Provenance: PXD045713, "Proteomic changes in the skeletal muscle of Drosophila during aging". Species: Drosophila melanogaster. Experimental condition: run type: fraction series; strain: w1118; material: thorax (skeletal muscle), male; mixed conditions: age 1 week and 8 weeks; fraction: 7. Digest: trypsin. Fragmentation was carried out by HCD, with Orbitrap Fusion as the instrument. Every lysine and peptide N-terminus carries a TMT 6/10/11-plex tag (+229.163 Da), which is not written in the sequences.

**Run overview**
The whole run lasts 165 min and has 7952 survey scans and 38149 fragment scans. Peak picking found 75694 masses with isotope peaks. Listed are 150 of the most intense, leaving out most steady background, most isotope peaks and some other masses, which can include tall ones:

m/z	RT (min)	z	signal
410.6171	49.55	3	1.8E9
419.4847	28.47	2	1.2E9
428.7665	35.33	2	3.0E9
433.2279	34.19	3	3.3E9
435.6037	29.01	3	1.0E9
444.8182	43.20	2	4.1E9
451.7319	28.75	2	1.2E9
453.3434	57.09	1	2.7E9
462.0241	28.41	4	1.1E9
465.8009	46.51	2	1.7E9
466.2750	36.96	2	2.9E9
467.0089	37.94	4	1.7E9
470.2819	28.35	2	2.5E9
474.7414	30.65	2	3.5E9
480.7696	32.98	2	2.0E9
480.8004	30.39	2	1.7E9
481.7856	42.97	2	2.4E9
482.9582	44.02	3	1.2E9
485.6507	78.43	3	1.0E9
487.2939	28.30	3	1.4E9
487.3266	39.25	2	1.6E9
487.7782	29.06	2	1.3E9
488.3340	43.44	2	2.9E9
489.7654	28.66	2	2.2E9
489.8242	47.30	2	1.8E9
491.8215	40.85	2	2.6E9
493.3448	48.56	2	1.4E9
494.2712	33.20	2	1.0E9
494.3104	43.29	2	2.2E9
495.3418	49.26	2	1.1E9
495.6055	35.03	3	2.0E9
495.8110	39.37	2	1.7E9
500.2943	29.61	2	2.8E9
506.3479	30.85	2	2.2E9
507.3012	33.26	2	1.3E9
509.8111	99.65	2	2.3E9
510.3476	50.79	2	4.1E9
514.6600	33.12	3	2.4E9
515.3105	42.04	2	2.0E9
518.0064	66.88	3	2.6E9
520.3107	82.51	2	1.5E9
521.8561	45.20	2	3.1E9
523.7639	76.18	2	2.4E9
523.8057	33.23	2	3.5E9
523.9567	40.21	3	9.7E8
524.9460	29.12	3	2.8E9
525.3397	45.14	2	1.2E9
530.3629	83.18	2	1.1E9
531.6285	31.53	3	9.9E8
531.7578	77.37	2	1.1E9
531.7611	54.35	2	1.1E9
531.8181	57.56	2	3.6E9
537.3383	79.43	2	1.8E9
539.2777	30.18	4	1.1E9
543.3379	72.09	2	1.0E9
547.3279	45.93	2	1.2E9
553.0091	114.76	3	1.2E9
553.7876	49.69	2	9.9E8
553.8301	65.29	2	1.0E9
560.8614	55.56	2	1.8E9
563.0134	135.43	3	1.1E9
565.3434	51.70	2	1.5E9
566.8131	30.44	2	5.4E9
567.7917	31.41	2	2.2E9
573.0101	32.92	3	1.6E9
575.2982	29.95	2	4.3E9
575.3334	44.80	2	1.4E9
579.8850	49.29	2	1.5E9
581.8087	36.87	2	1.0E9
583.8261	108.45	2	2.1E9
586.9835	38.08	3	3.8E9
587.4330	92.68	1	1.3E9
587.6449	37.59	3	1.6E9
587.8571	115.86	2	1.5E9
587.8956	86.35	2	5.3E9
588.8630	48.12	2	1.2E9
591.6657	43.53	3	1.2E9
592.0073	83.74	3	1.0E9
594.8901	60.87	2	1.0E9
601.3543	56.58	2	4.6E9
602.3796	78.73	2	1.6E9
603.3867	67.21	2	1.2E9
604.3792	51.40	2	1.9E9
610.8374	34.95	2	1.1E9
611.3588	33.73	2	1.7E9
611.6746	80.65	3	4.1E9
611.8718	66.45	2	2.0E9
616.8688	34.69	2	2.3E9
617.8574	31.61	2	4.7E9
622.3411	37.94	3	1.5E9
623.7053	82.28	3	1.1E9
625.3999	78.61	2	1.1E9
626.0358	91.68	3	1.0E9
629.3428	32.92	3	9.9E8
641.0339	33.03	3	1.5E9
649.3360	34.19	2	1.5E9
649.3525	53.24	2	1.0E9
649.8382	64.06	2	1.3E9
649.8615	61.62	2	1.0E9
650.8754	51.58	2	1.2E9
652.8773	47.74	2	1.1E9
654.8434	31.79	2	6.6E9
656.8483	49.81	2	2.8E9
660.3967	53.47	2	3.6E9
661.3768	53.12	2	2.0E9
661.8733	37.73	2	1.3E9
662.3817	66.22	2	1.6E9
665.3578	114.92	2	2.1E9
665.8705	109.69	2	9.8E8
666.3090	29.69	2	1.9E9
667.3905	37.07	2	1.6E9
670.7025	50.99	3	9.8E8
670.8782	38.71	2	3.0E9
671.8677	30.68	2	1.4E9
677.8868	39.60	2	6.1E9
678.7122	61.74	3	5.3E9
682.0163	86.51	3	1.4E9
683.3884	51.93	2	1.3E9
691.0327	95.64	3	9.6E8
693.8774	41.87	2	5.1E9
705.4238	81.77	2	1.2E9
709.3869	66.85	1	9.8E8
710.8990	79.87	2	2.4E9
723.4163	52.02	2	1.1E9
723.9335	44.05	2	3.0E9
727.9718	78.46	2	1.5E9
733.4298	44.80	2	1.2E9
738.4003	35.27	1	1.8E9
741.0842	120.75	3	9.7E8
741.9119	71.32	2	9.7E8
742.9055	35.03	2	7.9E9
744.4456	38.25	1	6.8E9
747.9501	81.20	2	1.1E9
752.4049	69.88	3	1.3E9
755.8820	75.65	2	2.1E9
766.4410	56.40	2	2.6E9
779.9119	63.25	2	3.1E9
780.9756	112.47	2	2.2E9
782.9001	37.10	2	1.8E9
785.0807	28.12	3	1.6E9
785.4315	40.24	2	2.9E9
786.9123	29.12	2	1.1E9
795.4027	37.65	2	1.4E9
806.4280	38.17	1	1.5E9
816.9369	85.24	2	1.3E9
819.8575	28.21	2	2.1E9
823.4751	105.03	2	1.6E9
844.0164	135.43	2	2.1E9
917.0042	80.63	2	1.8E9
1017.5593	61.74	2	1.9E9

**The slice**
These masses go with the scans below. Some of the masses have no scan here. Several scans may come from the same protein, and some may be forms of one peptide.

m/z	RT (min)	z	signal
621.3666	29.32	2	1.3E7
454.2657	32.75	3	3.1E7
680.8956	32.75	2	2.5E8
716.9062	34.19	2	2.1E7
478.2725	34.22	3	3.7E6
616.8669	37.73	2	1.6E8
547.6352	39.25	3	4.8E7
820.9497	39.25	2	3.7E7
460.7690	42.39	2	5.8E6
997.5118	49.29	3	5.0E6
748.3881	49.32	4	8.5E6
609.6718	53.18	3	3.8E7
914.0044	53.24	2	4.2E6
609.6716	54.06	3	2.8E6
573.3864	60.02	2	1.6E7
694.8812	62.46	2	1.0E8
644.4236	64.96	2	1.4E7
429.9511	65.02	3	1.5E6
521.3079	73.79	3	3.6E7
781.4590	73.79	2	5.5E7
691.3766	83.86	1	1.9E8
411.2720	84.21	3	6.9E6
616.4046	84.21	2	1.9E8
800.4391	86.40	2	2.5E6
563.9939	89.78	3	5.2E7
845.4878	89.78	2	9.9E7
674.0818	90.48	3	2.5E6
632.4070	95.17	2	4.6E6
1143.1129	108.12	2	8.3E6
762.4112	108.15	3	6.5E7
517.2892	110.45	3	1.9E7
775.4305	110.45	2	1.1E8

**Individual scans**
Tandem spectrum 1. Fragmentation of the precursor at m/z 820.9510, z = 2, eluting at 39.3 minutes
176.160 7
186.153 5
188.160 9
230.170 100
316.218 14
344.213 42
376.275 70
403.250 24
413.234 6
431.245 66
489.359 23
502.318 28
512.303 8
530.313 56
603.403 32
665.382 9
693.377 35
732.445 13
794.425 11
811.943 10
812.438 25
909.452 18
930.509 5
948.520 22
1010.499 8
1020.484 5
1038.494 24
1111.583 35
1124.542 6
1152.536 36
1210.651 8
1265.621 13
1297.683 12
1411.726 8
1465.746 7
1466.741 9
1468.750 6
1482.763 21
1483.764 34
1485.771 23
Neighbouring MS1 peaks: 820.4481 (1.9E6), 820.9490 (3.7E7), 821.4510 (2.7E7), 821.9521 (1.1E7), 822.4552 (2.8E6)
Leading candidate: NSVYESENIK
Match confidence: 99%
Also possible: n/a
Matched peaks: {"230.170": "cleaved tag", "316.218": "a1", "344.213": "b1", "376.275": "y1", "403.250": "a2", "413.234": "b2-H2O", "431.245": "b2", "489.359": "y2", "502.318": "a3", "512.303": "b3-H2O", "530.313": "b3", "603.403": "y3", "665.382": "a4", "693.377": "b4", "732.445": "y4", "811.943": "p-H2O 2+", "812.438": "p-NH3 2+", "909.452": "b6", "930.509": "y6-H2O", "948.520": "y6", "1010.499": "a7", "1020.484": "b7-H2O", "1038.494": "b7", "1111.583": "y7", "1124.542": "a8", "1152.536": "b8", "1210.651": "y8", "1265.621": "b9", "1297.683": "y9"}

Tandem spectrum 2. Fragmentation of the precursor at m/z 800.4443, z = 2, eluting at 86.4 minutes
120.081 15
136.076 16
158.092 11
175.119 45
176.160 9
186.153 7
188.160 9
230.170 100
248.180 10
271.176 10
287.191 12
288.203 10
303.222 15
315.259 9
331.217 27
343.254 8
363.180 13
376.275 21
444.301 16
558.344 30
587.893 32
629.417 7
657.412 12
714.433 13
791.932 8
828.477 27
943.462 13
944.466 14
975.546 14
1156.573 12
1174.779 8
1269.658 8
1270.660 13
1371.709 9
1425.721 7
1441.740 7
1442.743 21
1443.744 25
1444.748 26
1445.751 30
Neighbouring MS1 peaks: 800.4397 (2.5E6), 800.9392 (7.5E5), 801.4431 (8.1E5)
Leading candidate: TLNVGNFYSSLR
Match confidence: 90%
Also possible: n/a
Matched peaks: {"120.081": "F immonium", "136.076": "Y immonium", "158.092": "y1-NH3", "175.119": "y1", "230.170": "cleaved tag", "271.176": "y2-NH3", "288.203": "y2", "303.222": "a1", "331.217": "b1", "444.301": "b2", "558.344": "b3", "629.417": "a4", "657.412": "b4", "714.433": "b5", "791.932": "p-NH3 2+", "828.477": "b6", "943.462": "y8", "944.466": "y8 isotope", "975.546": "b7", "1156.573": "y10", "1269.658": "y11"}

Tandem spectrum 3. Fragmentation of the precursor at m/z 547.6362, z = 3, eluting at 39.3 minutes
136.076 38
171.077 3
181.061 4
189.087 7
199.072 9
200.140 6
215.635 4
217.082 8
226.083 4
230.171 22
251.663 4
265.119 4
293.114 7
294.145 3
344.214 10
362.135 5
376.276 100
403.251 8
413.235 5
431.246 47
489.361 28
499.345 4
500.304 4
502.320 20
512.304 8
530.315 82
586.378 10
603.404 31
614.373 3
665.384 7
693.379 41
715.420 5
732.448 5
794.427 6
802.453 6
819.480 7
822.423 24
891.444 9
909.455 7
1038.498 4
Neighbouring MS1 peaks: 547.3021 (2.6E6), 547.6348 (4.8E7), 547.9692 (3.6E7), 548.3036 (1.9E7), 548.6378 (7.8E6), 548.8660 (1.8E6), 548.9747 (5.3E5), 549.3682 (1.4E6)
The same neutral mass as scan 1, at another charge and at about the same time. The peaks in common include that scan's b3, b4, b6, b7, y1, y2, y3 and y4.
Leading candidate: NSVYESENIK
Match confidence: 99%
Also possible: n/a
Matched peaks: {"136.076": "Y immonium", "189.087": "int. ES-CO", "199.072": "int. ES-H2O", "217.082": "int. ES", "230.171": "cleaved tag", "265.119": "int. YE-CO", "293.114": "int. YE", "344.214": "b1", "376.276": "y1", "403.251": "a2", "413.235": "b2-H2O", "431.246": "b2", "489.361": "y2", "502.320": "a3", "512.304": "b3-H2O", "530.315": "b3", "586.378": "y3-NH3", "603.404": "y3", "665.384": "a4", "693.379": "b4", "715.420": "y4-NH3", "732.448": "y4", "794.427": "a5", "802.453": "y5-NH3", "819.480": "y5", "822.423": "b5", "891.444": "b6-H2O", "909.455": "b6", "1038.498": "b7"}

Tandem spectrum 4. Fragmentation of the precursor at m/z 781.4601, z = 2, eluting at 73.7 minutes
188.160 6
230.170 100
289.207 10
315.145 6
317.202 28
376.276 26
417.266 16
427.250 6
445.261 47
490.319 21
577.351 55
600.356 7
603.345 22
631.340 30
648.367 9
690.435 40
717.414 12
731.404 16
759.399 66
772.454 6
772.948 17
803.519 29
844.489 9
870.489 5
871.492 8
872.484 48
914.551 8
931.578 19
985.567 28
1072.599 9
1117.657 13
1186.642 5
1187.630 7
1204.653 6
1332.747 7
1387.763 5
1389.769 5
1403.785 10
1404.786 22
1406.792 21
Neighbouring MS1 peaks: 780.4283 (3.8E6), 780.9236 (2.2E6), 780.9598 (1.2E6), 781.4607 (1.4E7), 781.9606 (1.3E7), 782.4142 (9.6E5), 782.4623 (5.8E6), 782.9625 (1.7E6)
Leading candidate: SQWQLLSNK
Match confidence: 99%
Also possible: n/a
Matched peaks: {"230.170": "cleaved tag", "289.207": "a1", "315.145": "int. QW", "317.202": "b1", "376.276": "y1", "417.266": "a2", "427.250": "b2-H2O", "445.261": "b2", "490.319": "y2", "577.351": "y3", "603.345": "a3", "631.340": "b3", "690.435": "y4", "731.404": "a4", "759.399": "b4", "772.454": "p-H2O 2+", "772.948": "p-NH3 2+", "803.519": "y5", "844.489": "a5", "872.484": "b5", "914.551": "y6-NH3", "931.578": "y6", "985.567": "b6", "1072.599": "b7", "1117.657": "y7", "1186.642": "b8"}

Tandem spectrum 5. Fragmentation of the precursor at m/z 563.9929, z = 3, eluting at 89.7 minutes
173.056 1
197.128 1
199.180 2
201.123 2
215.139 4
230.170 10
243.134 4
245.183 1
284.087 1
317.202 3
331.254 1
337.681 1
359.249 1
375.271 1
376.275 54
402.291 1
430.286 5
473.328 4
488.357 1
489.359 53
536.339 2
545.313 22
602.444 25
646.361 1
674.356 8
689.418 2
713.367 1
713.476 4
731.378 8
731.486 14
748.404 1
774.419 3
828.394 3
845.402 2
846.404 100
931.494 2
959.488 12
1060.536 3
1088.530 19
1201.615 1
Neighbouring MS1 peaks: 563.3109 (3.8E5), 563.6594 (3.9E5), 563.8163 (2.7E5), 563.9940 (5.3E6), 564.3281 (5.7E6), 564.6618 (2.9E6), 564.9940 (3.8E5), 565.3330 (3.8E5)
Leading candidate: SLDEGDIELLK
Match confidence: 99%
Also possible: n/a
Matched peaks: {"173.056": "int. GD", "215.139": "int. IE-CO", "230.170": "cleaved tag", "243.134": "int. IE", "245.183": "y2 2+", "317.202": "b1", "359.249": "y1-NH3", "376.275": "y1", "402.291": "a2", "430.286": "b2", "489.359": "y2", "545.313": "b3", "602.444": "y3", "646.361": "a4", "674.356": "b4", "713.367": "b5-H2O", "713.476": "y4-H2O", "731.378": "b5", "731.486": "y4", "828.394": "b6-H2O", "846.404": "b6", "931.494": "a7", "959.488": "b7", "1060.536": "a8", "1088.530": "b8", "1201.615": "b9"}

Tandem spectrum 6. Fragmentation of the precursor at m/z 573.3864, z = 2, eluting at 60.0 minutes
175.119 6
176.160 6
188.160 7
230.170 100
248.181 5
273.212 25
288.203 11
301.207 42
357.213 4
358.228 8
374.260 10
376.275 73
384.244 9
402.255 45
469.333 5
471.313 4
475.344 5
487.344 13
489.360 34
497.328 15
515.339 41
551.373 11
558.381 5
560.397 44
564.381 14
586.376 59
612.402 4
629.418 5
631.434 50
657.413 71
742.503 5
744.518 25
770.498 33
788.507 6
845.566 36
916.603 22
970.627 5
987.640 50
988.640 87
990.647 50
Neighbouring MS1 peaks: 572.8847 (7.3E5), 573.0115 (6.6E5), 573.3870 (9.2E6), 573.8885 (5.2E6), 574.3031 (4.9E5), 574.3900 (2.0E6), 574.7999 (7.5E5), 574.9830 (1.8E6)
Leading candidate: ATLAAIK
Match confidence: 99%
Also possible: n/a
Matched peaks: {"230.170": "cleaved tag", "273.212": "a1", "301.207": "b1", "357.213": "int. TLAA", "374.260": "a2", "376.275": "y1", "384.244": "b2-H2O", "402.255": "b2", "487.344": "a3", "489.360": "y2", "497.328": "b3-H2O", "515.339": "b3", "558.381": "a4", "560.397": "y3", "564.381": "p-H2O 2+", "586.376": "b4", "629.418": "a5", "631.434": "y4", "657.413": "b5", "742.503": "a6", "744.518": "y5", "770.498": "b6", "845.566": "y6"}

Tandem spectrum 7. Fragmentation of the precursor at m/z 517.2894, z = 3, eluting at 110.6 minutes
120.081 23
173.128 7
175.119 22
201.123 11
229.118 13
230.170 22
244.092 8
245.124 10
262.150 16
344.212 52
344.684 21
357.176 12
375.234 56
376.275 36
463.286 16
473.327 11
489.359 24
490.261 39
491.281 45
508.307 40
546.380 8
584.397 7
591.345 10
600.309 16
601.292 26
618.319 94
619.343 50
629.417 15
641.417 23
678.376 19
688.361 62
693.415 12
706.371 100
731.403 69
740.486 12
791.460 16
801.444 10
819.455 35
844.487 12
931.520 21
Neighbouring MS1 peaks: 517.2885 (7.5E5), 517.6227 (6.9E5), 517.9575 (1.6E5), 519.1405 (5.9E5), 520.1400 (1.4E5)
Leading candidate: NFQSLIQDLSR
Match confidence: 99%
Also possible: n/a
Matched peaks: {"120.081": "F immonium", "173.128": "int. SL-CO", "175.119": "y1", "201.123": "int. SL", "229.118": "int. DL", "230.170": "cleaved tag", "244.092": "int. QD", "245.124": "y2-NH3", "262.150": "y2", "344.212": "b1", "357.176": "int. IQD", "375.234": "y3", "463.286": "a2", "490.261": "y4", "491.281": "b2", "591.345": "a3", "600.309": "y5-H2O", "601.292": "y5-NH3", "618.319": "y5", "619.343": "b3", "678.376": "a4", "688.361": "b4-H2O", "706.371": "b4", "731.403": "y6", "791.460": "a5", "801.444": "b5-H2O", "819.455": "b5", "844.487": "y7", "931.520": "y8"}

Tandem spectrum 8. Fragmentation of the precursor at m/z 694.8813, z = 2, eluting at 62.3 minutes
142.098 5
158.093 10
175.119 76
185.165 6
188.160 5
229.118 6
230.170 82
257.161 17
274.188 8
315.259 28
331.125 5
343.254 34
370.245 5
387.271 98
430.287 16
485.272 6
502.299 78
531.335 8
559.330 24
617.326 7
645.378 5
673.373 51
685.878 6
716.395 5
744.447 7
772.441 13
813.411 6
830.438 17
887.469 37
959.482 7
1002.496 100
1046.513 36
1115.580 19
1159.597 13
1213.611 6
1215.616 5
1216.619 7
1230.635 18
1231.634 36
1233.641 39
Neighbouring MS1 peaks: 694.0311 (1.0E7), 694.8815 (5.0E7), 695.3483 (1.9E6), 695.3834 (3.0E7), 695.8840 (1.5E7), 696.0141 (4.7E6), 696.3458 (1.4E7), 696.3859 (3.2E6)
Leading candidate: LSENVDDLVR
Match confidence: 99%
Also possible: n/a
Matched peaks: {"158.093": "y1-NH3", "175.119": "y1", "229.118": "int. DL", "230.170": "cleaved tag", "257.161": "y2-NH3", "274.188": "y2", "315.259": "a1", "331.125": "int. SEN", "343.254": "b1", "370.245": "y3-NH3", "387.271": "y3", "430.287": "b2", "485.272": "y4-NH3", "502.299": "y4", "531.335": "a3", "559.330": "b3", "617.326": "y5", "645.378": "a4", "673.373": "b4", "685.878": "p-H2O 2+", "716.395": "y6", "744.447": "a5", "772.441": "b5", "813.411": "y7-NH3", "830.438": "y7", "887.469": "b6", "959.482": "y8", "1002.496": "b7", "1046.513": "y9", "1115.580": "b8"}

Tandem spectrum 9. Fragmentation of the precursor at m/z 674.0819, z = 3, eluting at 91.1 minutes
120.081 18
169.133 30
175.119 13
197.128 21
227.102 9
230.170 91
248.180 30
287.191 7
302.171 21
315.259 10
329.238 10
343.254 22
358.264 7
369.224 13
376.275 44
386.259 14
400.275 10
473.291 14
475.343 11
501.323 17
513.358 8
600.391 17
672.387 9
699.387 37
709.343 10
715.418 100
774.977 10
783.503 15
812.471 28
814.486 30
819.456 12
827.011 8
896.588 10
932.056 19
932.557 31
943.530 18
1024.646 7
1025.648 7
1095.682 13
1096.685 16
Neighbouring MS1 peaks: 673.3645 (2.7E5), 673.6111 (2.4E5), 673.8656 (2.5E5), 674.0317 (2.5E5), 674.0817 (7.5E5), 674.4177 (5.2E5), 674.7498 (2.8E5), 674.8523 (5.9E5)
Leading candidate: GVSPELIAQLGKPPR
Match confidence: 99%
Also possible: n/a
Matched peaks: {"175.119": "y1", "230.170": "cleaved tag", "287.191": "b1", "358.264": "a2", "369.224": "y3", "386.259": "b2", "473.291": "b3", "699.387": "b5", "783.503": "y5", "812.471": "b6", "896.588": "y6", "1024.646": "y7", "1025.648": "y7 isotope", "1095.682": "y8", "1096.685": "y8 isotope"}

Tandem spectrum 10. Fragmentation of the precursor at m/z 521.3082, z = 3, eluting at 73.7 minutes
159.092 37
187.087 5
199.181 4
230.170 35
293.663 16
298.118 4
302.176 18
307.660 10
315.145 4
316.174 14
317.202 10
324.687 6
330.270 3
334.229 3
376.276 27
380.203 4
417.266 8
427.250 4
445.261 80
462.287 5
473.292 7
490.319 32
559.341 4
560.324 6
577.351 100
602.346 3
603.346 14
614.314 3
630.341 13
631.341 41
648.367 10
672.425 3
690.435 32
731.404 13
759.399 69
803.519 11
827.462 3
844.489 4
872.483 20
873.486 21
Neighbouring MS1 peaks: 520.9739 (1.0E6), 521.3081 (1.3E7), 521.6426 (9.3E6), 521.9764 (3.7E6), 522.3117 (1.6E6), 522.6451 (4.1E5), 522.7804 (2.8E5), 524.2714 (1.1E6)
The same neutral mass as scan 4, at another charge and at about the same time. Recurring here: that scan's b3, b4, b5, y1, y2, y3, y4 and y5.
Leading candidate: SQWQLLSNK
Match confidence: 99%
Also possible: n/a
Matched peaks: {"159.092": "W immonium", "230.170": "cleaved tag", "315.145": "int. QW", "317.202": "b1", "376.276": "y1", "417.266": "a2", "427.250": "b2-H2O", "445.261": "b2", "473.292": "y2-NH3", "490.319": "y2", "559.341": "y3-H2O", "560.324": "y3-NH3", "577.351": "y3", "603.346": "a3", "614.314": "b3-NH3", "631.341": "b3", "672.425": "y4-H2O", "690.435": "y4", "731.404": "a4", "759.399": "b4", "803.519": "y5", "844.489": "a5", "872.483": "b5", "873.486": "b5 isotope"}

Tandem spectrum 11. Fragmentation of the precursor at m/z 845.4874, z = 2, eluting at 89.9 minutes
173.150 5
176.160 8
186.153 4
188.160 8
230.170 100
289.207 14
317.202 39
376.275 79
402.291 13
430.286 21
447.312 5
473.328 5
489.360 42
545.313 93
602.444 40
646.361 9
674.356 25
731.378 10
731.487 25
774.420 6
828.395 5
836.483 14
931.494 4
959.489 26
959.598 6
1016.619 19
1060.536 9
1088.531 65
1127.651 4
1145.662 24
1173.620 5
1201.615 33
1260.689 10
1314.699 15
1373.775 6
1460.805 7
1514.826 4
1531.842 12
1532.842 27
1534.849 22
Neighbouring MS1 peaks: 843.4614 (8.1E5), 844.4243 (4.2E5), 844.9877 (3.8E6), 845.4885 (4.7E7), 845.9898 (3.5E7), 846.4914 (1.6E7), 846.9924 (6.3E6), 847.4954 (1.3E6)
Same neutral mass as scan 5, at another charge and at about the same time. The peaks in common include that scan's b5, b7, b8, b9, y1, y2, y3 and y4.
Leading candidate: SLDEGDIELLK
Match confidence: 99%
Also possible: n/a
Matched peaks: {"230.170": "cleaved tag", "289.207": "a1", "317.202": "b1", "376.275": "y1", "402.291": "a2", "430.286": "b2", "489.360": "y2", "545.313": "b3", "602.444": "y3", "646.361": "a4", "674.356": "b4", "731.378": "b5", "731.487": "y4", "828.395": "b6-H2O", "836.483": "p-H2O 2+", "931.494": "a7", "959.489": "b7", "959.598": "y6", "1016.619": "y7", "1060.536": "a8", "1088.531": "b8", "1127.651": "y8-H2O", "1145.662": "y8", "1173.620": "a9", "1201.615": "b9", "1260.689": "y9", "1314.699": "b10", "1373.775": "y10"}

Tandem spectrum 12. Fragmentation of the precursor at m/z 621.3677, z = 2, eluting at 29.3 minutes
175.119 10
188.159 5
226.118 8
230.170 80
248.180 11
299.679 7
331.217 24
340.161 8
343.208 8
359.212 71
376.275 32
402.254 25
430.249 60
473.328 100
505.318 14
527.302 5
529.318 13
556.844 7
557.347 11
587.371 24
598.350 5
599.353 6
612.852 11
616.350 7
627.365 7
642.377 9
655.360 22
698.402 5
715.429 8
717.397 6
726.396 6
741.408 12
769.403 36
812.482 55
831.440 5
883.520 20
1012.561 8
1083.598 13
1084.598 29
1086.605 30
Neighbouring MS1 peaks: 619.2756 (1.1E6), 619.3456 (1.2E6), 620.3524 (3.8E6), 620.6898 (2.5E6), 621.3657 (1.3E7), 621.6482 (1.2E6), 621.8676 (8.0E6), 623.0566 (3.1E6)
Leading candidate: EAPQNPK
Match confidence: 99%
Also possible: n/a
Matched peaks: {"226.118": "int. PQ", "230.170": "cleaved tag", "331.217": "a1", "340.161": "int. PQN", "359.212": "b1", "376.275": "y1", "402.254": "a2", "430.249": "b2", "473.328": "y2", "527.302": "b3", "587.371": "y3", "612.852": "p-NH3 2+", "627.365": "a4", "655.360": "b4", "698.402": "y4-NH3", "715.429": "y4", "741.408": "a5", "769.403": "b5", "812.482": "y5", "883.520": "y6"}

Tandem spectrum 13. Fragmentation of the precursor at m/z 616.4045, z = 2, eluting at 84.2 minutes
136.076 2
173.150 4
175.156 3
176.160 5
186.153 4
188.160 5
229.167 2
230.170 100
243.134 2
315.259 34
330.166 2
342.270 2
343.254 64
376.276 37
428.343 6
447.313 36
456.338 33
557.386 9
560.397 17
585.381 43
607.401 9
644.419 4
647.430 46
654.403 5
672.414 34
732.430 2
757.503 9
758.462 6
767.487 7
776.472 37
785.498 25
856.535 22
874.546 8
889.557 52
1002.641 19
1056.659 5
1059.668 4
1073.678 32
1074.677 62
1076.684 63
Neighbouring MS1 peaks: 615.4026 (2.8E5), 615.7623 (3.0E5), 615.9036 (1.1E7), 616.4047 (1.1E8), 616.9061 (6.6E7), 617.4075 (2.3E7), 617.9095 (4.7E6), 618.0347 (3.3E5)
Leading candidate: LLESLAK
Match confidence: 99%
Also possible: n/a
Matched peaks: {"230.170": "cleaved tag", "243.134": "int. LE", "315.259": "a1", "330.166": "int. LES", "343.254": "b1", "376.276": "y1", "428.343": "a2", "447.313": "y2", "456.338": "b2", "557.386": "a3", "560.397": "y3", "585.381": "b3", "607.401": "p-H2O 2+", "644.419": "a4", "647.430": "y4", "654.403": "b4-H2O", "672.414": "b4", "757.503": "a5", "758.462": "y5-H2O", "767.487": "b5-H2O", "776.472": "y5", "785.498": "b5", "856.535": "b6", "889.557": "y6"}

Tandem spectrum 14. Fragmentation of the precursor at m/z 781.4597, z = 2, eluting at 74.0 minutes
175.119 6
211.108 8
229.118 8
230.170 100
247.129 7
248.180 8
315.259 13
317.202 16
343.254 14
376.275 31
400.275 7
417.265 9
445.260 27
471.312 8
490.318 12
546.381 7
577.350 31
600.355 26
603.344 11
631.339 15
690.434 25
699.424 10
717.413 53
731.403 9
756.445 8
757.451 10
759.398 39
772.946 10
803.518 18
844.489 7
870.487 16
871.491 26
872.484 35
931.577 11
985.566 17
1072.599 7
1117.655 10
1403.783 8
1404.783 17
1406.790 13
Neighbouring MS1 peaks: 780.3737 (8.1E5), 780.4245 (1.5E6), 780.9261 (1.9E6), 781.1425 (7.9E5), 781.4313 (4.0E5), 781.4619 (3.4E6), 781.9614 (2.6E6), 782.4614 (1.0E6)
Same precursor as scan 4 and at about the same time. The peaks in common include that scan's b7, y1, y2, y3, y4, y5, y6 and y7.
Leading candidate: SQWQLLSNK
Match confidence: 99%
Also possible: n/a
Matched peaks: {"230.170": "cleaved tag", "317.202": "b1", "376.275": "y1", "417.265": "a2", "445.260": "b2", "490.318": "y2", "577.350": "y3", "603.344": "a3", "631.339": "b3", "690.434": "y4", "731.403": "a4", "759.398": "b4", "772.946": "p-NH3 2+", "803.518": "y5", "844.489": "a5", "872.484": "b5", "931.577": "y6", "985.566": "b6", "1072.599": "b7", "1117.655": "y7"}

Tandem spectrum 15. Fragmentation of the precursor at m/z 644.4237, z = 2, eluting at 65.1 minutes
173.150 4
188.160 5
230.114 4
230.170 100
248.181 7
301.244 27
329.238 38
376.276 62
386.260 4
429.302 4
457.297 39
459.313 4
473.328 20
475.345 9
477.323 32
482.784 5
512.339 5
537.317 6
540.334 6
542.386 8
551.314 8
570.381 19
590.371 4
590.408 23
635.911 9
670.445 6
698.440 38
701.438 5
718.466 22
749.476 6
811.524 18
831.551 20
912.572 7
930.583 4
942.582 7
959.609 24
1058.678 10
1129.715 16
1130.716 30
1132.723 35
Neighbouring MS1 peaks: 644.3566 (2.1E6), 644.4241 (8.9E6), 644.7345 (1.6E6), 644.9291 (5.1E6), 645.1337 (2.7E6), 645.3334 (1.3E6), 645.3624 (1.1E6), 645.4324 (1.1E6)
Leading candidate: VQLQITK
Match confidence: 99%
Also possible: n/a
Matched peaks: {"230.170": "cleaved tag", "301.244": "a1", "329.238": "b1", "376.276": "y1", "429.302": "a2", "457.297": "b2", "459.313": "y2-H2O", "477.323": "y2", "542.386": "a3", "570.381": "b3", "590.408": "y3", "635.911": "p-NH3 2+", "670.445": "a4", "698.440": "b4", "701.438": "y4-NH3", "718.466": "y4", "811.524": "b5", "831.551": "y5", "912.572": "b6", "942.582": "y6-NH3", "959.609": "y6"}

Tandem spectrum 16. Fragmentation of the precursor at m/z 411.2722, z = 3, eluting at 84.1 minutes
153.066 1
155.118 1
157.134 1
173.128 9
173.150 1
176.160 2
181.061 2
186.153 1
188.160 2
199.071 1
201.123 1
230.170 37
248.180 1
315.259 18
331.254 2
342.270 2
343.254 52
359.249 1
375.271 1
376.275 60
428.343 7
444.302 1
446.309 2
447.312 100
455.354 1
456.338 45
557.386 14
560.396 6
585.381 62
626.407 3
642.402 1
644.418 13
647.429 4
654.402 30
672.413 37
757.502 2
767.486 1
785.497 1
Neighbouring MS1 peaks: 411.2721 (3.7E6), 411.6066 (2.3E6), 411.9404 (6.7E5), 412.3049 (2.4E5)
Same neutral mass as scan 13, in a different charge state and at about the same time. The peaks in common include scan 13's b2, b3, b4, b5, y1, y2, y3 and y4.
Leading candidate: LLESLAK
Match confidence: 99%
Also possible: n/a
Matched peaks: {"173.128": "int. SL-CO", "201.123": "int. SL", "230.170": "cleaved tag", "315.259": "a1", "343.254": "b1", "359.249": "y1-NH3", "376.275": "y1", "428.343": "a2", "447.312": "y2", "456.338": "b2", "557.386": "a3", "560.396": "y3", "585.381": "b3", "644.418": "a4", "647.429": "y4", "654.402": "b4-H2O", "672.413": "b4", "757.502": "a5", "767.486": "b5-H2O", "785.497": "b5"}

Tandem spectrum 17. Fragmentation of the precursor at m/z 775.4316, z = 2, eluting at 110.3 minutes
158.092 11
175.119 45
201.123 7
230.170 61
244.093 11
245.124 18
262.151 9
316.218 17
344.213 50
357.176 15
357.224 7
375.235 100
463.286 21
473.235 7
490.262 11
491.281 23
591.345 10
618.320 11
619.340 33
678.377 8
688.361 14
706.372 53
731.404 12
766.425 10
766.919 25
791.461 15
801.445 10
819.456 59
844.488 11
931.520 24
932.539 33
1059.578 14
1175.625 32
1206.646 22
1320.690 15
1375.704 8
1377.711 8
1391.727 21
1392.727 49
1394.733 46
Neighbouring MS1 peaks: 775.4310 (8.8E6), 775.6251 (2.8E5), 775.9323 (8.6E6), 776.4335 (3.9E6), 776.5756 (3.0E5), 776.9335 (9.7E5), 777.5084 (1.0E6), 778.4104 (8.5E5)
Same neutral mass as scan 7, at another charge and at about the same time. The peaks in common include scan 7's y1, y2, y3, y4, y5, y6, y7 and y8.
Leading candidate: NFQSLIQDLSR
Match confidence: 99%
Also possible: n/a
Matched peaks: {"158.092": "y1-NH3", "175.119": "y1", "201.123": "int. SL", "230.170": "cleaved tag", "244.093": "int. QD", "245.124": "y2-NH3", "262.151": "y2", "316.218": "a1", "344.213": "b1", "357.176": "int. IQD", "357.224": "y3-H2O", "375.235": "y3", "463.286": "a2", "473.235": "y4-NH3", "490.262": "y4", "491.281": "b2", "591.345": "a3", "618.320": "y5", "619.340": "b3", "678.377": "a4", "688.361": "b4-H2O", "706.372": "b4", "731.404": "y6", "766.425": "p-H2O 2+", "766.919": "p-NH3 2+", "791.461": "a5", "801.445": "b5-H2O", "819.456": "b5", "844.488": "y7", "931.520": "y8", "932.539": "b6", "1059.578": "y9", "1175.625": "b8", "1206.646": "y10"}

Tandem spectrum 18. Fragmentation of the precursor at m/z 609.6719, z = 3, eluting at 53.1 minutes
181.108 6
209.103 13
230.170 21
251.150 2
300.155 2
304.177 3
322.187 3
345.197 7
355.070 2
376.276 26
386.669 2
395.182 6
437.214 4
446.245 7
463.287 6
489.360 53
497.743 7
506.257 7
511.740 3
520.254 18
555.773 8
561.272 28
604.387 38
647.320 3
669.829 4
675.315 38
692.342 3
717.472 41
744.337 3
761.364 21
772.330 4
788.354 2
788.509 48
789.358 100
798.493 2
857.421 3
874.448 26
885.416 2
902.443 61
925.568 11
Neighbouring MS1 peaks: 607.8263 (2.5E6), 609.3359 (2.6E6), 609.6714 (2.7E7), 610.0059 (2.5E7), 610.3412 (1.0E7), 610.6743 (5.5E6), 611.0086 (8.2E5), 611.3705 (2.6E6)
Leading candidate: DTDNNLHAIDLK
Match confidence: 99%
Also possible: n/a
Matched peaks: {"181.108": "int. HA-CO", "209.103": "int. HA", "230.170": "cleaved tag", "251.150": "int. LH", "300.155": "int. AID", "322.187": "int. LHA", "345.197": "b1", "376.276": "y1", "437.214": "int. HAID", "446.245": "b2", "463.287": "y6 2+", "489.360": "y2", "511.740": "b7-NH3 2+", "520.254": "b7 2+", "555.773": "b8 2+", "561.272": "b3", "604.387": "y3", "647.320": "a4", "669.829": "b10 2+", "675.315": "b4", "717.472": "y4", "761.364": "a5", "772.330": "b5-NH3", "788.509": "y5", "789.358": "b5", "874.448": "a6", "885.416": "b6-NH3", "902.443": "b6", "925.568": "y6"}

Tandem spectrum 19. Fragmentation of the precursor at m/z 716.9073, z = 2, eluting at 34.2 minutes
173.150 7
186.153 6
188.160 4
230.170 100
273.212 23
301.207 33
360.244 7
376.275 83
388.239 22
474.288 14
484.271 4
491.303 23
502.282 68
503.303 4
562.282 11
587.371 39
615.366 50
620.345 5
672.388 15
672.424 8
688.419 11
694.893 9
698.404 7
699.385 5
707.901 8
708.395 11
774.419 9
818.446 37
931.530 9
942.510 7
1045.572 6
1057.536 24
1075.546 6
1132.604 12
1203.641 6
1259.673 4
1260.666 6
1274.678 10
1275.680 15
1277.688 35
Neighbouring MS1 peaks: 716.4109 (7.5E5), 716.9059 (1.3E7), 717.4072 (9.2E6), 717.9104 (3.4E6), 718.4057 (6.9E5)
Leading candidate: ASNITPEDK
Match confidence: 99%
Also possible: n/a
Matched peaks: {"230.170": "cleaved tag", "273.212": "a1", "301.207": "b1", "360.244": "a2", "376.275": "y1", "388.239": "b2", "474.288": "a3", "484.271": "b3-H2O", "491.303": "y2", "502.282": "b3", "587.371": "a4", "615.366": "b4", "620.345": "y3", "698.404": "b5-H2O", "699.385": "b5-NH3", "707.901": "p-H2O 2+", "708.395": "p-NH3 2+", "818.446": "y5", "931.530": "y6", "942.510": "b7", "1045.572": "y7", "1057.536": "b8", "1132.604": "y8"}

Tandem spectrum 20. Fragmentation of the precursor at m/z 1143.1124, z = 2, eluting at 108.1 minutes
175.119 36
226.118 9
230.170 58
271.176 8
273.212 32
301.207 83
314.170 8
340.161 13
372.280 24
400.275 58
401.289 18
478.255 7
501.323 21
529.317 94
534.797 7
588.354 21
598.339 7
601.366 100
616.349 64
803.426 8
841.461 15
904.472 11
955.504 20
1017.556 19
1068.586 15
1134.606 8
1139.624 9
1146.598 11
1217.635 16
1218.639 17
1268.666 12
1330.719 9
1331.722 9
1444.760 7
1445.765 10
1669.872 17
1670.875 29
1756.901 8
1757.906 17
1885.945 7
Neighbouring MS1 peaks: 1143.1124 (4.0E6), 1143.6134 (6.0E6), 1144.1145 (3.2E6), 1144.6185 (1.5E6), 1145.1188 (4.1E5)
Leading candidate: AVESPQNLAELTSDAELLR
Match confidence: 99%
Also possible: n/a
Matched peaks: {"175.119": "y1", "226.118": "int. PQ", "230.170": "cleaved tag", "271.176": "y2-NH3", "273.212": "a1", "301.207": "b1", "314.170": "int. LAE", "340.161": "int. PQN", "372.280": "a2", "400.275": "b2", "401.289": "y3", "501.323": "a3", "529.317": "b3", "588.354": "a4", "598.339": "b4-H2O", "601.366": "y5", "616.349": "b4", "803.426": "y7", "841.461": "b6", "904.472": "y8", "955.504": "b7", "1017.556": "y9", "1068.586": "b8", "1134.606": "p-NH3 2+", "1139.624": "b9", "1146.598": "y10", "1217.635": "y11", "1218.639": "y11 isotope", "1268.666": "b10", "1330.719": "y12", "1331.722": "y12 isotope", "1444.760": "y13", "1445.765": "y13 isotope", "1669.872": "y15", "1670.875": "y15 isotope", "1756.901": "y16", "1757.906": "y16 isotope", "1885.945": "y17"}

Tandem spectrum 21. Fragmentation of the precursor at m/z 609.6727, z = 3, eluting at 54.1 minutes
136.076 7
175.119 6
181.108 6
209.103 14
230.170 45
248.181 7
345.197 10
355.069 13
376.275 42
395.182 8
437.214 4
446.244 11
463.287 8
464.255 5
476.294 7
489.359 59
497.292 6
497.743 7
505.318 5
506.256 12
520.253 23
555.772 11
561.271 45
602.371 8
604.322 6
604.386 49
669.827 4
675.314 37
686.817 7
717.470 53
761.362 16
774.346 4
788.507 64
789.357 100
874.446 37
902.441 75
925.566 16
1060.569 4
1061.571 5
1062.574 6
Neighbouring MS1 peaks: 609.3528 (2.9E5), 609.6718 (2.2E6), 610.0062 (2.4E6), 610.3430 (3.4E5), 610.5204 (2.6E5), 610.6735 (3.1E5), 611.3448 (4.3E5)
The same precursor as scan 18. The peaks in common include that scan's b10 2+, y1, y2, y3, y4, y5, y6 and y6 2+.
Leading candidate: DTDNNLHAIDLK
Match confidence: 99%
Also possible: n/a
Matched peaks: {"181.108": "int. HA-CO", "209.103": "int. HA", "230.170": "cleaved tag", "345.197": "b1", "376.275": "y1", "437.214": "int. HAID", "446.244": "b2", "463.287": "y6 2+", "489.359": "y2", "520.253": "b7 2+", "555.772": "b8 2+", "561.271": "b3", "604.386": "y3", "669.827": "b10 2+", "675.314": "b4", "717.470": "y4", "761.362": "a5", "788.507": "y5", "789.357": "b5", "874.446": "a6", "902.441": "b6", "925.566": "y6"}

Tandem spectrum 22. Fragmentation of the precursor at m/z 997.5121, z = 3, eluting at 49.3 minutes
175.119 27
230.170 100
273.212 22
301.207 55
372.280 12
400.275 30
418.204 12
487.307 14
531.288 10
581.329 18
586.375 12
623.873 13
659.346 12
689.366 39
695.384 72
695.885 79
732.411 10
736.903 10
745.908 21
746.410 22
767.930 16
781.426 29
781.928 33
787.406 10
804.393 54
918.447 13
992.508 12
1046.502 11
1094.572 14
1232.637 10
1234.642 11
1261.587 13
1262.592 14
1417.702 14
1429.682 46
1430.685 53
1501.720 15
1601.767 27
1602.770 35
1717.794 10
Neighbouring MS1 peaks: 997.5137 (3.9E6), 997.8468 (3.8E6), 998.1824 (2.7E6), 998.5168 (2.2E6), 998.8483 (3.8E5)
Leading candidate: AVSSDDKIDTAPASQQMQQLNER
Match confidence: 99%
Also possible: n/a
Matched peaks: {"175.119": "y1", "230.170": "cleaved tag", "273.212": "a1", "301.207": "b1", "372.280": "a2", "400.275": "b2", "418.204": "y3", "487.307": "b3", "531.288": "y4", "581.329": "b7 2+", "586.375": "int. DKI", "659.346": "y5", "689.366": "b5", "695.384": "b9 2+", "695.885": "b9 2+ isotope", "736.903": "b10-H2O 2+", "745.908": "b10 2+", "746.410": "b10 2+ isotope", "781.426": "b11 2+", "781.928": "b11 2+ isotope", "787.406": "y6", "804.393": "b6", "918.447": "y7", "1046.502": "y8", "1261.587": "y10", "1262.592": "y10 isotope", "1429.682": "y12", "1430.685": "y12 isotope", "1601.767": "y14", "1602.770": "y14 isotope"}

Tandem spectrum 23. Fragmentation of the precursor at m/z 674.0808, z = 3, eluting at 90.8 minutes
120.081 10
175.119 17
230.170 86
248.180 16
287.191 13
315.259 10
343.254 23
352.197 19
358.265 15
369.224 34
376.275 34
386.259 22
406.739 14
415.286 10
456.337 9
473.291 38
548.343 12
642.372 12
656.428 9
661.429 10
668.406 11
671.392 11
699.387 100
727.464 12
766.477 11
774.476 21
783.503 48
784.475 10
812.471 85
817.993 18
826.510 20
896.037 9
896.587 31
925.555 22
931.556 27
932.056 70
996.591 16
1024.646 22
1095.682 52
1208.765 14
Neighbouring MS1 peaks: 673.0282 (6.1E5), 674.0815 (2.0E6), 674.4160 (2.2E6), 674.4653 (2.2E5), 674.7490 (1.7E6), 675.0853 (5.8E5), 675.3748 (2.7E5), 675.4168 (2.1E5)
Same precursor as scan 9 and at about the same time. The peaks in common include that scan's b5, b6, y1, y3, y5, y6, y7 and y8.
Leading candidate: GVSPELIAQLGKPPR
Match confidence: 99%
Also possible: n/a
Matched peaks: {"175.119": "y1", "230.170": "cleaved tag", "287.191": "b1", "352.197": "y3-NH3", "358.265": "a2", "369.224": "y3", "386.259": "b2", "415.286": "int. GK", "473.291": "b3", "548.343": "y8 2+", "656.428": "int. QLGK", "661.429": "y10 2+", "668.406": "p-NH3 3+", "671.392": "a5", "699.387": "b5", "766.477": "y5-NH3", "774.476": "y12 2+", "783.503": "y5", "784.475": "a6", "812.471": "b6", "817.993": "y13 2+", "826.510": "b12 2+", "896.587": "y6", "925.555": "b7", "996.591": "b8", "1024.646": "y7", "1095.682": "y8", "1208.765": "y9"}

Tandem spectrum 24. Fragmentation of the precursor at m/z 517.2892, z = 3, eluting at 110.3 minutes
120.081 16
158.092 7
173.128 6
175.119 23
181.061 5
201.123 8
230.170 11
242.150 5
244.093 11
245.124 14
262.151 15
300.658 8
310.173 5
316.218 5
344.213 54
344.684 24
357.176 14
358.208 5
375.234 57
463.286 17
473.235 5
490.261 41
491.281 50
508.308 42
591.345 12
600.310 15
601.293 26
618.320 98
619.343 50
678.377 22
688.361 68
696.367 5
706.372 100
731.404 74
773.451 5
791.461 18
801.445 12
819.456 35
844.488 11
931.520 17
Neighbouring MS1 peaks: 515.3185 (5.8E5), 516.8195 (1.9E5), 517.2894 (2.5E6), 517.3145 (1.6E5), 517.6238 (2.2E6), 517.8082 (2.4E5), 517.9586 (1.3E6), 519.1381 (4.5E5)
Same precursor as scan 7 and at about the same time. Shared peaks include scan 7's y1, y2, y3, y4, y5, y6, y7 and y8.
Leading candidate: NFQSLIQDLSR
Match confidence: 99%
Also possible: n/a
Matched peaks: {"120.081": "F immonium", "158.092": "y1-NH3", "173.128": "int. SL-CO", "175.119": "y1", "201.123": "int. SL", "230.170": "cleaved tag", "242.150": "int. IQ", "244.093": "int. QD", "245.124": "y2-NH3", "262.151": "y2", "300.658": "y5-H2O 2+", "316.218": "a1", "344.213": "b1", "357.176": "int. IQD", "358.208": "y3-NH3", "375.234": "y3", "463.286": "a2", "473.235": "y4-NH3", "490.261": "y4", "491.281": "b2", "591.345": "a3", "600.310": "y5-H2O", "601.293": "y5-NH3", "618.320": "y5", "619.343": "b3", "678.377": "a4", "688.361": "b4-H2O", "706.372": "b4", "731.404": "y6", "791.461": "a5", "801.445": "b5-H2O", "819.456": "b5", "844.488": "y7", "931.520": "y8"}

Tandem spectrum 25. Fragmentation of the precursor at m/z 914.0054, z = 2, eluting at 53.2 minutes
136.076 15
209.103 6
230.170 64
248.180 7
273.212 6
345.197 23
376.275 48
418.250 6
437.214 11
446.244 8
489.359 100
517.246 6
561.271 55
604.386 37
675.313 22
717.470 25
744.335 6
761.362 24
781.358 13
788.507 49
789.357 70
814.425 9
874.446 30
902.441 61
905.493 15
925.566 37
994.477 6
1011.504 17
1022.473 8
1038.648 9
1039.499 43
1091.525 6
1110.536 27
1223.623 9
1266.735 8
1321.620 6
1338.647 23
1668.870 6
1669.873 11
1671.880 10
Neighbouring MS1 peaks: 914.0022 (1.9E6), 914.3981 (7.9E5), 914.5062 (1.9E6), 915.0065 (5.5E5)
Same neutral mass as scan 21, in a different charge state. Shared peaks include scan 21's b5, b6, y1, y2, y3, y4, y5 and y6.
Leading candidate: DTDNNLHAIDLK
Match confidence: 99%
Also possible: n/a
Matched peaks: {"209.103": "int. HA", "230.170": "cleaved tag", "345.197": "b1", "376.275": "y1", "418.250": "a2", "437.214": "int. HAID", "446.244": "b2", "489.359": "y2", "561.271": "b3", "604.386": "y3", "675.313": "b4", "717.470": "y4", "761.362": "a5", "788.507": "y5", "789.357": "b5", "874.446": "a6", "902.441": "b6", "905.493": "p-NH3 2+", "925.566": "y6", "1011.504": "a7", "1022.473": "b7-NH3", "1038.648": "y7", "1039.499": "b7", "1110.536": "b8", "1223.623": "b9", "1266.735": "y9", "1321.620": "b10-NH3", "1338.647": "b10"}

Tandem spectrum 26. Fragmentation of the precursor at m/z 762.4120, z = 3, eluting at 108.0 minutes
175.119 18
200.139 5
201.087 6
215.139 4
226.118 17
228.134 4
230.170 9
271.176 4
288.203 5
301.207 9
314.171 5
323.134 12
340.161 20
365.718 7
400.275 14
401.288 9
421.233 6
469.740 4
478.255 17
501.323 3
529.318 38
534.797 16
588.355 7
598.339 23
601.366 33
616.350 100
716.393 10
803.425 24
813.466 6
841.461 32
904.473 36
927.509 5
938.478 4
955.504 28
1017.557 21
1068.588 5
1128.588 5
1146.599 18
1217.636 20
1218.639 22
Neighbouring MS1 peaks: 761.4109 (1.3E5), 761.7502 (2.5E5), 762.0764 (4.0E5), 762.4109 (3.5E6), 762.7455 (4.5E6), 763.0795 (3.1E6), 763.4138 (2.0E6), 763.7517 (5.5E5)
Same neutral mass as scan 20, at another charge and at about the same time. The peaks in common include scan 20's y1, y3, y5, y7, y8, y9, y10 and y11.
Leading candidate: AVESPQNLAELTSDAELLR
Match confidence: 99%
Also possible: n/a
Matched peaks: {"175.119": "y1", "200.139": "int. NL-CO", "201.087": "int. AE", "215.139": "int. LT", "226.118": "int. PQ", "228.134": "int. NL", "230.170": "cleaved tag", "271.176": "y2-NH3", "288.203": "y2", "301.207": "b1", "314.171": "int. LAE", "340.161": "int. PQN", "400.275": "b2", "401.288": "y3", "501.323": "a3", "529.318": "b3", "588.355": "a4", "598.339": "b4-H2O", "601.366": "y5", "616.350": "b4", "716.393": "y6", "803.425": "y7", "813.466": "a6", "841.461": "b6", "904.473": "y8", "927.509": "a7", "938.478": "b7-NH3", "955.504": "b7", "1017.557": "y9", "1068.588": "b8", "1128.588": "y10-H2O", "1146.599": "y10", "1217.636": "y11", "1218.639": "y11 isotope"}

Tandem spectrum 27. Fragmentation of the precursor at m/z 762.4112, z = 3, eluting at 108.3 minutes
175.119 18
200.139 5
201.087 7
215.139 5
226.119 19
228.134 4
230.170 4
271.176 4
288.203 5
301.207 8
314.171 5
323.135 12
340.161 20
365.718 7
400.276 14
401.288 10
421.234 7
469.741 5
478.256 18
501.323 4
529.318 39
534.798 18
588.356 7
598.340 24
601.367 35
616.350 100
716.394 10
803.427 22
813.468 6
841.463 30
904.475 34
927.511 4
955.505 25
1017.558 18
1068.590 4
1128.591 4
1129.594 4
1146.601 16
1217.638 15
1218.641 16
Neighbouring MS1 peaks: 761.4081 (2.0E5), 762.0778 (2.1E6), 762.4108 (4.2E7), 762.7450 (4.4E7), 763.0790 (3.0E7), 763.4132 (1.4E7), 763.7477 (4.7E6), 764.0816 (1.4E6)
The same neutral mass as scan 20, in a different charge state and at about the same time. The peaks in common include that scan's y1, y3, y5, y7, y8, y9, y10 and y11.
Leading candidate: AVESPQNLAELTSDAELLR
Match confidence: 99%
Also possible: n/a
Matched peaks: {"175.119": "y1", "200.139": "int. NL-CO", "201.087": "int. AE", "215.139": "int. LT", "226.119": "int. PQ", "228.134": "int. NL", "230.170": "cleaved tag", "271.176": "y2-NH3", "288.203": "y2", "301.207": "b1", "314.171": "int. LAE", "340.161": "int. PQN", "400.276": "b2", "401.288": "y3", "501.323": "a3", "529.318": "b3", "588.356": "a4", "598.340": "b4-H2O", "601.367": "y5", "616.350": "b4", "716.394": "y6", "803.427": "y7", "813.468": "a6", "841.463": "b6", "904.475": "y8", "927.511": "a7", "955.505": "b7", "1017.558": "y9", "1068.590": "b8", "1128.591": "y10-H2O", "1129.594": "y10-H2O isotope", "1146.601": "y10", "1217.638": "y11", "1218.641": "y11 isotope"}

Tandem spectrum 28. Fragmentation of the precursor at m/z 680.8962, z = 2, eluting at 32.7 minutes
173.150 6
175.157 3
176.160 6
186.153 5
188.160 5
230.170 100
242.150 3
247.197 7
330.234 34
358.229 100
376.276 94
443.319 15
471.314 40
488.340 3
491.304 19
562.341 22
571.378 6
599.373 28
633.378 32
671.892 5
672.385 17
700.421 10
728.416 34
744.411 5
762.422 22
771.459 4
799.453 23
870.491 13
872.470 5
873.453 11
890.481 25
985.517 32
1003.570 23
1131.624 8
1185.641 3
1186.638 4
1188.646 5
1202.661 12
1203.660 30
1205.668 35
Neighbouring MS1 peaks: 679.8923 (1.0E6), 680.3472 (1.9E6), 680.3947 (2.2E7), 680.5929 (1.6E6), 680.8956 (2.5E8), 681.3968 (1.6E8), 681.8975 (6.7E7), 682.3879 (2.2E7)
Leading candidate: QIQEAADK
Match confidence: 99%
Also possible: n/a
Matched peaks: {"230.170": "cleaved tag", "242.150": "int. IQ", "330.234": "a1", "358.229": "b1", "376.276": "y1", "443.319": "a2", "471.314": "b2", "491.304": "y2", "562.341": "y3", "571.378": "a3", "599.373": "b3", "633.378": "y4", "671.892": "p-H2O 2+", "672.385": "p-NH3 2+", "700.421": "a4", "728.416": "b4", "744.411": "y5-H2O", "762.422": "y5", "771.459": "a5", "799.453": "b5", "870.491": "b6", "872.470": "y6-H2O", "873.453": "y6-NH3", "890.481": "y6", "985.517": "b7", "1003.570": "y7"}

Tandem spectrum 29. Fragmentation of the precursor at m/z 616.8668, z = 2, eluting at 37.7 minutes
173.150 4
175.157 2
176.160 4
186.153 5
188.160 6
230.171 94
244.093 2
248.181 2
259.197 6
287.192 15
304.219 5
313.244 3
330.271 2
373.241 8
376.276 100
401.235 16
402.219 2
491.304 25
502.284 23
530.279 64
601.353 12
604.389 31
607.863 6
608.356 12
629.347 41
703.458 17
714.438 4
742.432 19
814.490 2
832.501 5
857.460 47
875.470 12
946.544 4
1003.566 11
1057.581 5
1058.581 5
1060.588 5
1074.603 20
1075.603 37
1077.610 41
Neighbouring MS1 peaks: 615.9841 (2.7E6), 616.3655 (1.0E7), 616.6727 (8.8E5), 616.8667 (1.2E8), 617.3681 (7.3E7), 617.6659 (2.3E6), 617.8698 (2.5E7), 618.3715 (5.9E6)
Leading candidate: GNEVLDK
Match confidence: 99%
Also possible: n/a
Matched peaks: {"230.171": "cleaved tag", "244.093": "int. NE", "259.197": "a1", "287.192": "b1", "373.241": "a2", "376.276": "y1", "401.235": "b2", "491.304": "y2", "502.284": "a3", "530.279": "b3", "601.353": "a4", "604.389": "y3", "607.863": "p-H2O 2+", "608.356": "p-NH3 2+", "629.347": "b4", "703.458": "y4", "714.438": "a5", "742.432": "b5", "814.490": "y5-H2O", "832.501": "y5", "857.460": "b6", "946.544": "y6"}

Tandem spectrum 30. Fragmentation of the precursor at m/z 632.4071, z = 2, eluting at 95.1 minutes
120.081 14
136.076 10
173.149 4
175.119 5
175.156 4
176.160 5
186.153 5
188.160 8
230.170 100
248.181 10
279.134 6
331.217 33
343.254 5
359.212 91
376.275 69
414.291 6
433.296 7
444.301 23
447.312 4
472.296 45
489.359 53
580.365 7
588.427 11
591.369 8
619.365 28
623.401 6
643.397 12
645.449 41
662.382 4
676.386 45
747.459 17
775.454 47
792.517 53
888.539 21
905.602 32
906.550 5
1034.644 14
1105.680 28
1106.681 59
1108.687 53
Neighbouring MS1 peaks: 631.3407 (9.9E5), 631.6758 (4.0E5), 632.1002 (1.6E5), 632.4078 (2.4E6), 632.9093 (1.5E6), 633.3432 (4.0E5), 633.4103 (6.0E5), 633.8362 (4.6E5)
Leading candidate: EIFGVLK
Match confidence: 95%
Also possible: n/a
Matched peaks: {"120.081": "F immonium", "230.170": "cleaved tag", "331.217": "a1", "359.212": "b1", "376.275": "y1", "444.301": "a2", "472.296": "b2", "489.359": "y2", "588.427": "y3", "591.369": "a3", "619.365": "b3", "623.401": "p-H2O 2+", "645.449": "y4", "676.386": "b4", "747.459": "a5", "775.454": "b5", "792.517": "y5", "888.539": "b6", "905.602": "y6"}

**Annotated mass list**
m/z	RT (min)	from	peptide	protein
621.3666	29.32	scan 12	EAPQNPK	Msp300
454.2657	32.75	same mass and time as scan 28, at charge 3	QIQEAADK	Msp300
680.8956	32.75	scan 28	QIQEAADK	Msp300
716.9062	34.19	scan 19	ASNITPEDK	Msp300
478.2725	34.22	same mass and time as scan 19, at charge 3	ASNITPEDK	Msp300
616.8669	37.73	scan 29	GNEVLDK	Msp300
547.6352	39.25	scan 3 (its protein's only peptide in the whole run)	NSVYESENIK	IP11925p (Q9VBT8) (rests on one peptide)
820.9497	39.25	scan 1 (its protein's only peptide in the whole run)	NSVYESENIK	IP11925p (Q9VBT8) (rests on one peptide)
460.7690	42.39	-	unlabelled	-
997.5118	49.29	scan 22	AVSSDDKIDTAPASQQMQQLNER	Msp300
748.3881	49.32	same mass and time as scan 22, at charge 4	AVSSDDKIDTAPASQQMQQLNER	Msp300
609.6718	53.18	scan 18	DTDNNLHAIDLK	Msp300
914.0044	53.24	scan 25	DTDNNLHAIDLK	Msp300
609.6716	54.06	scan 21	DTDNNLHAIDLK	Msp300
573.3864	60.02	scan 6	ATLAAIK	GM13341p (Q9VNH2)
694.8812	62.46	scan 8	LSENVDDLVR	Msp300
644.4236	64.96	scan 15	VQLQITK	Msp300
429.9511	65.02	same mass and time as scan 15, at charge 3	VQLQITK	Msp300
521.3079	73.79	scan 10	SQWQLLSNK	Msp300
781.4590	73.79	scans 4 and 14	SQWQLLSNK	Msp300
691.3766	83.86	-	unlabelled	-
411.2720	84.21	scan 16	LLESLAK	Msp300
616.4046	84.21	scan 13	LLESLAK	Msp300
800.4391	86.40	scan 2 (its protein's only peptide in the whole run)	TLNVGNFYSSLR	LRP1 (rests on one peptide)
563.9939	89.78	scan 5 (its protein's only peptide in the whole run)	SLDEGDIELLK	Rpt1 (rests on one peptide)
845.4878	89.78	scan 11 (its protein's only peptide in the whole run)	SLDEGDIELLK	Rpt1 (rests on one peptide)
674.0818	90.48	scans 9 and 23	GVSPELIAQLGKPPR	GM13341p (Q9VNH2)
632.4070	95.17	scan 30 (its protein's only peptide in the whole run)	EIFGVLK	Cen (rests on one peptide)
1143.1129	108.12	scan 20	AVESPQNLAELTSDAELLR	Msp300
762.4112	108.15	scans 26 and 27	AVESPQNLAELTSDAELLR	Msp300
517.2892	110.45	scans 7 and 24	NFQSLIQDLSR	Msp300
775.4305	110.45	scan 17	NFQSLIQDLSR	Msp300

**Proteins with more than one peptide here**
- Scans 4, 7, 8, 10, 12, 13, 14, 15, 16, 17, 18, 19, 20, 21, 22, 24, 25, 26, 27, 28 and 29: 12 peptides of Muscle-specific protein 300 kDa (Msp300, M9MRD1). These scans cover residues 1350-1360, 1465-1487, 1689-1697, 3069-3087, 3930-3936, 4837-4848, 6278-6286, 6528-6534, 7615-7622, 8272-8281, 9854-9860 and 11004-11010 of its 12345 residues.
- Scans 6, 9 and 23: 2 peptides of GM13341p (Dmel\CG2100, Q9VNH2). These scans cover residues 39-53 and 250-256 of its 477 residues.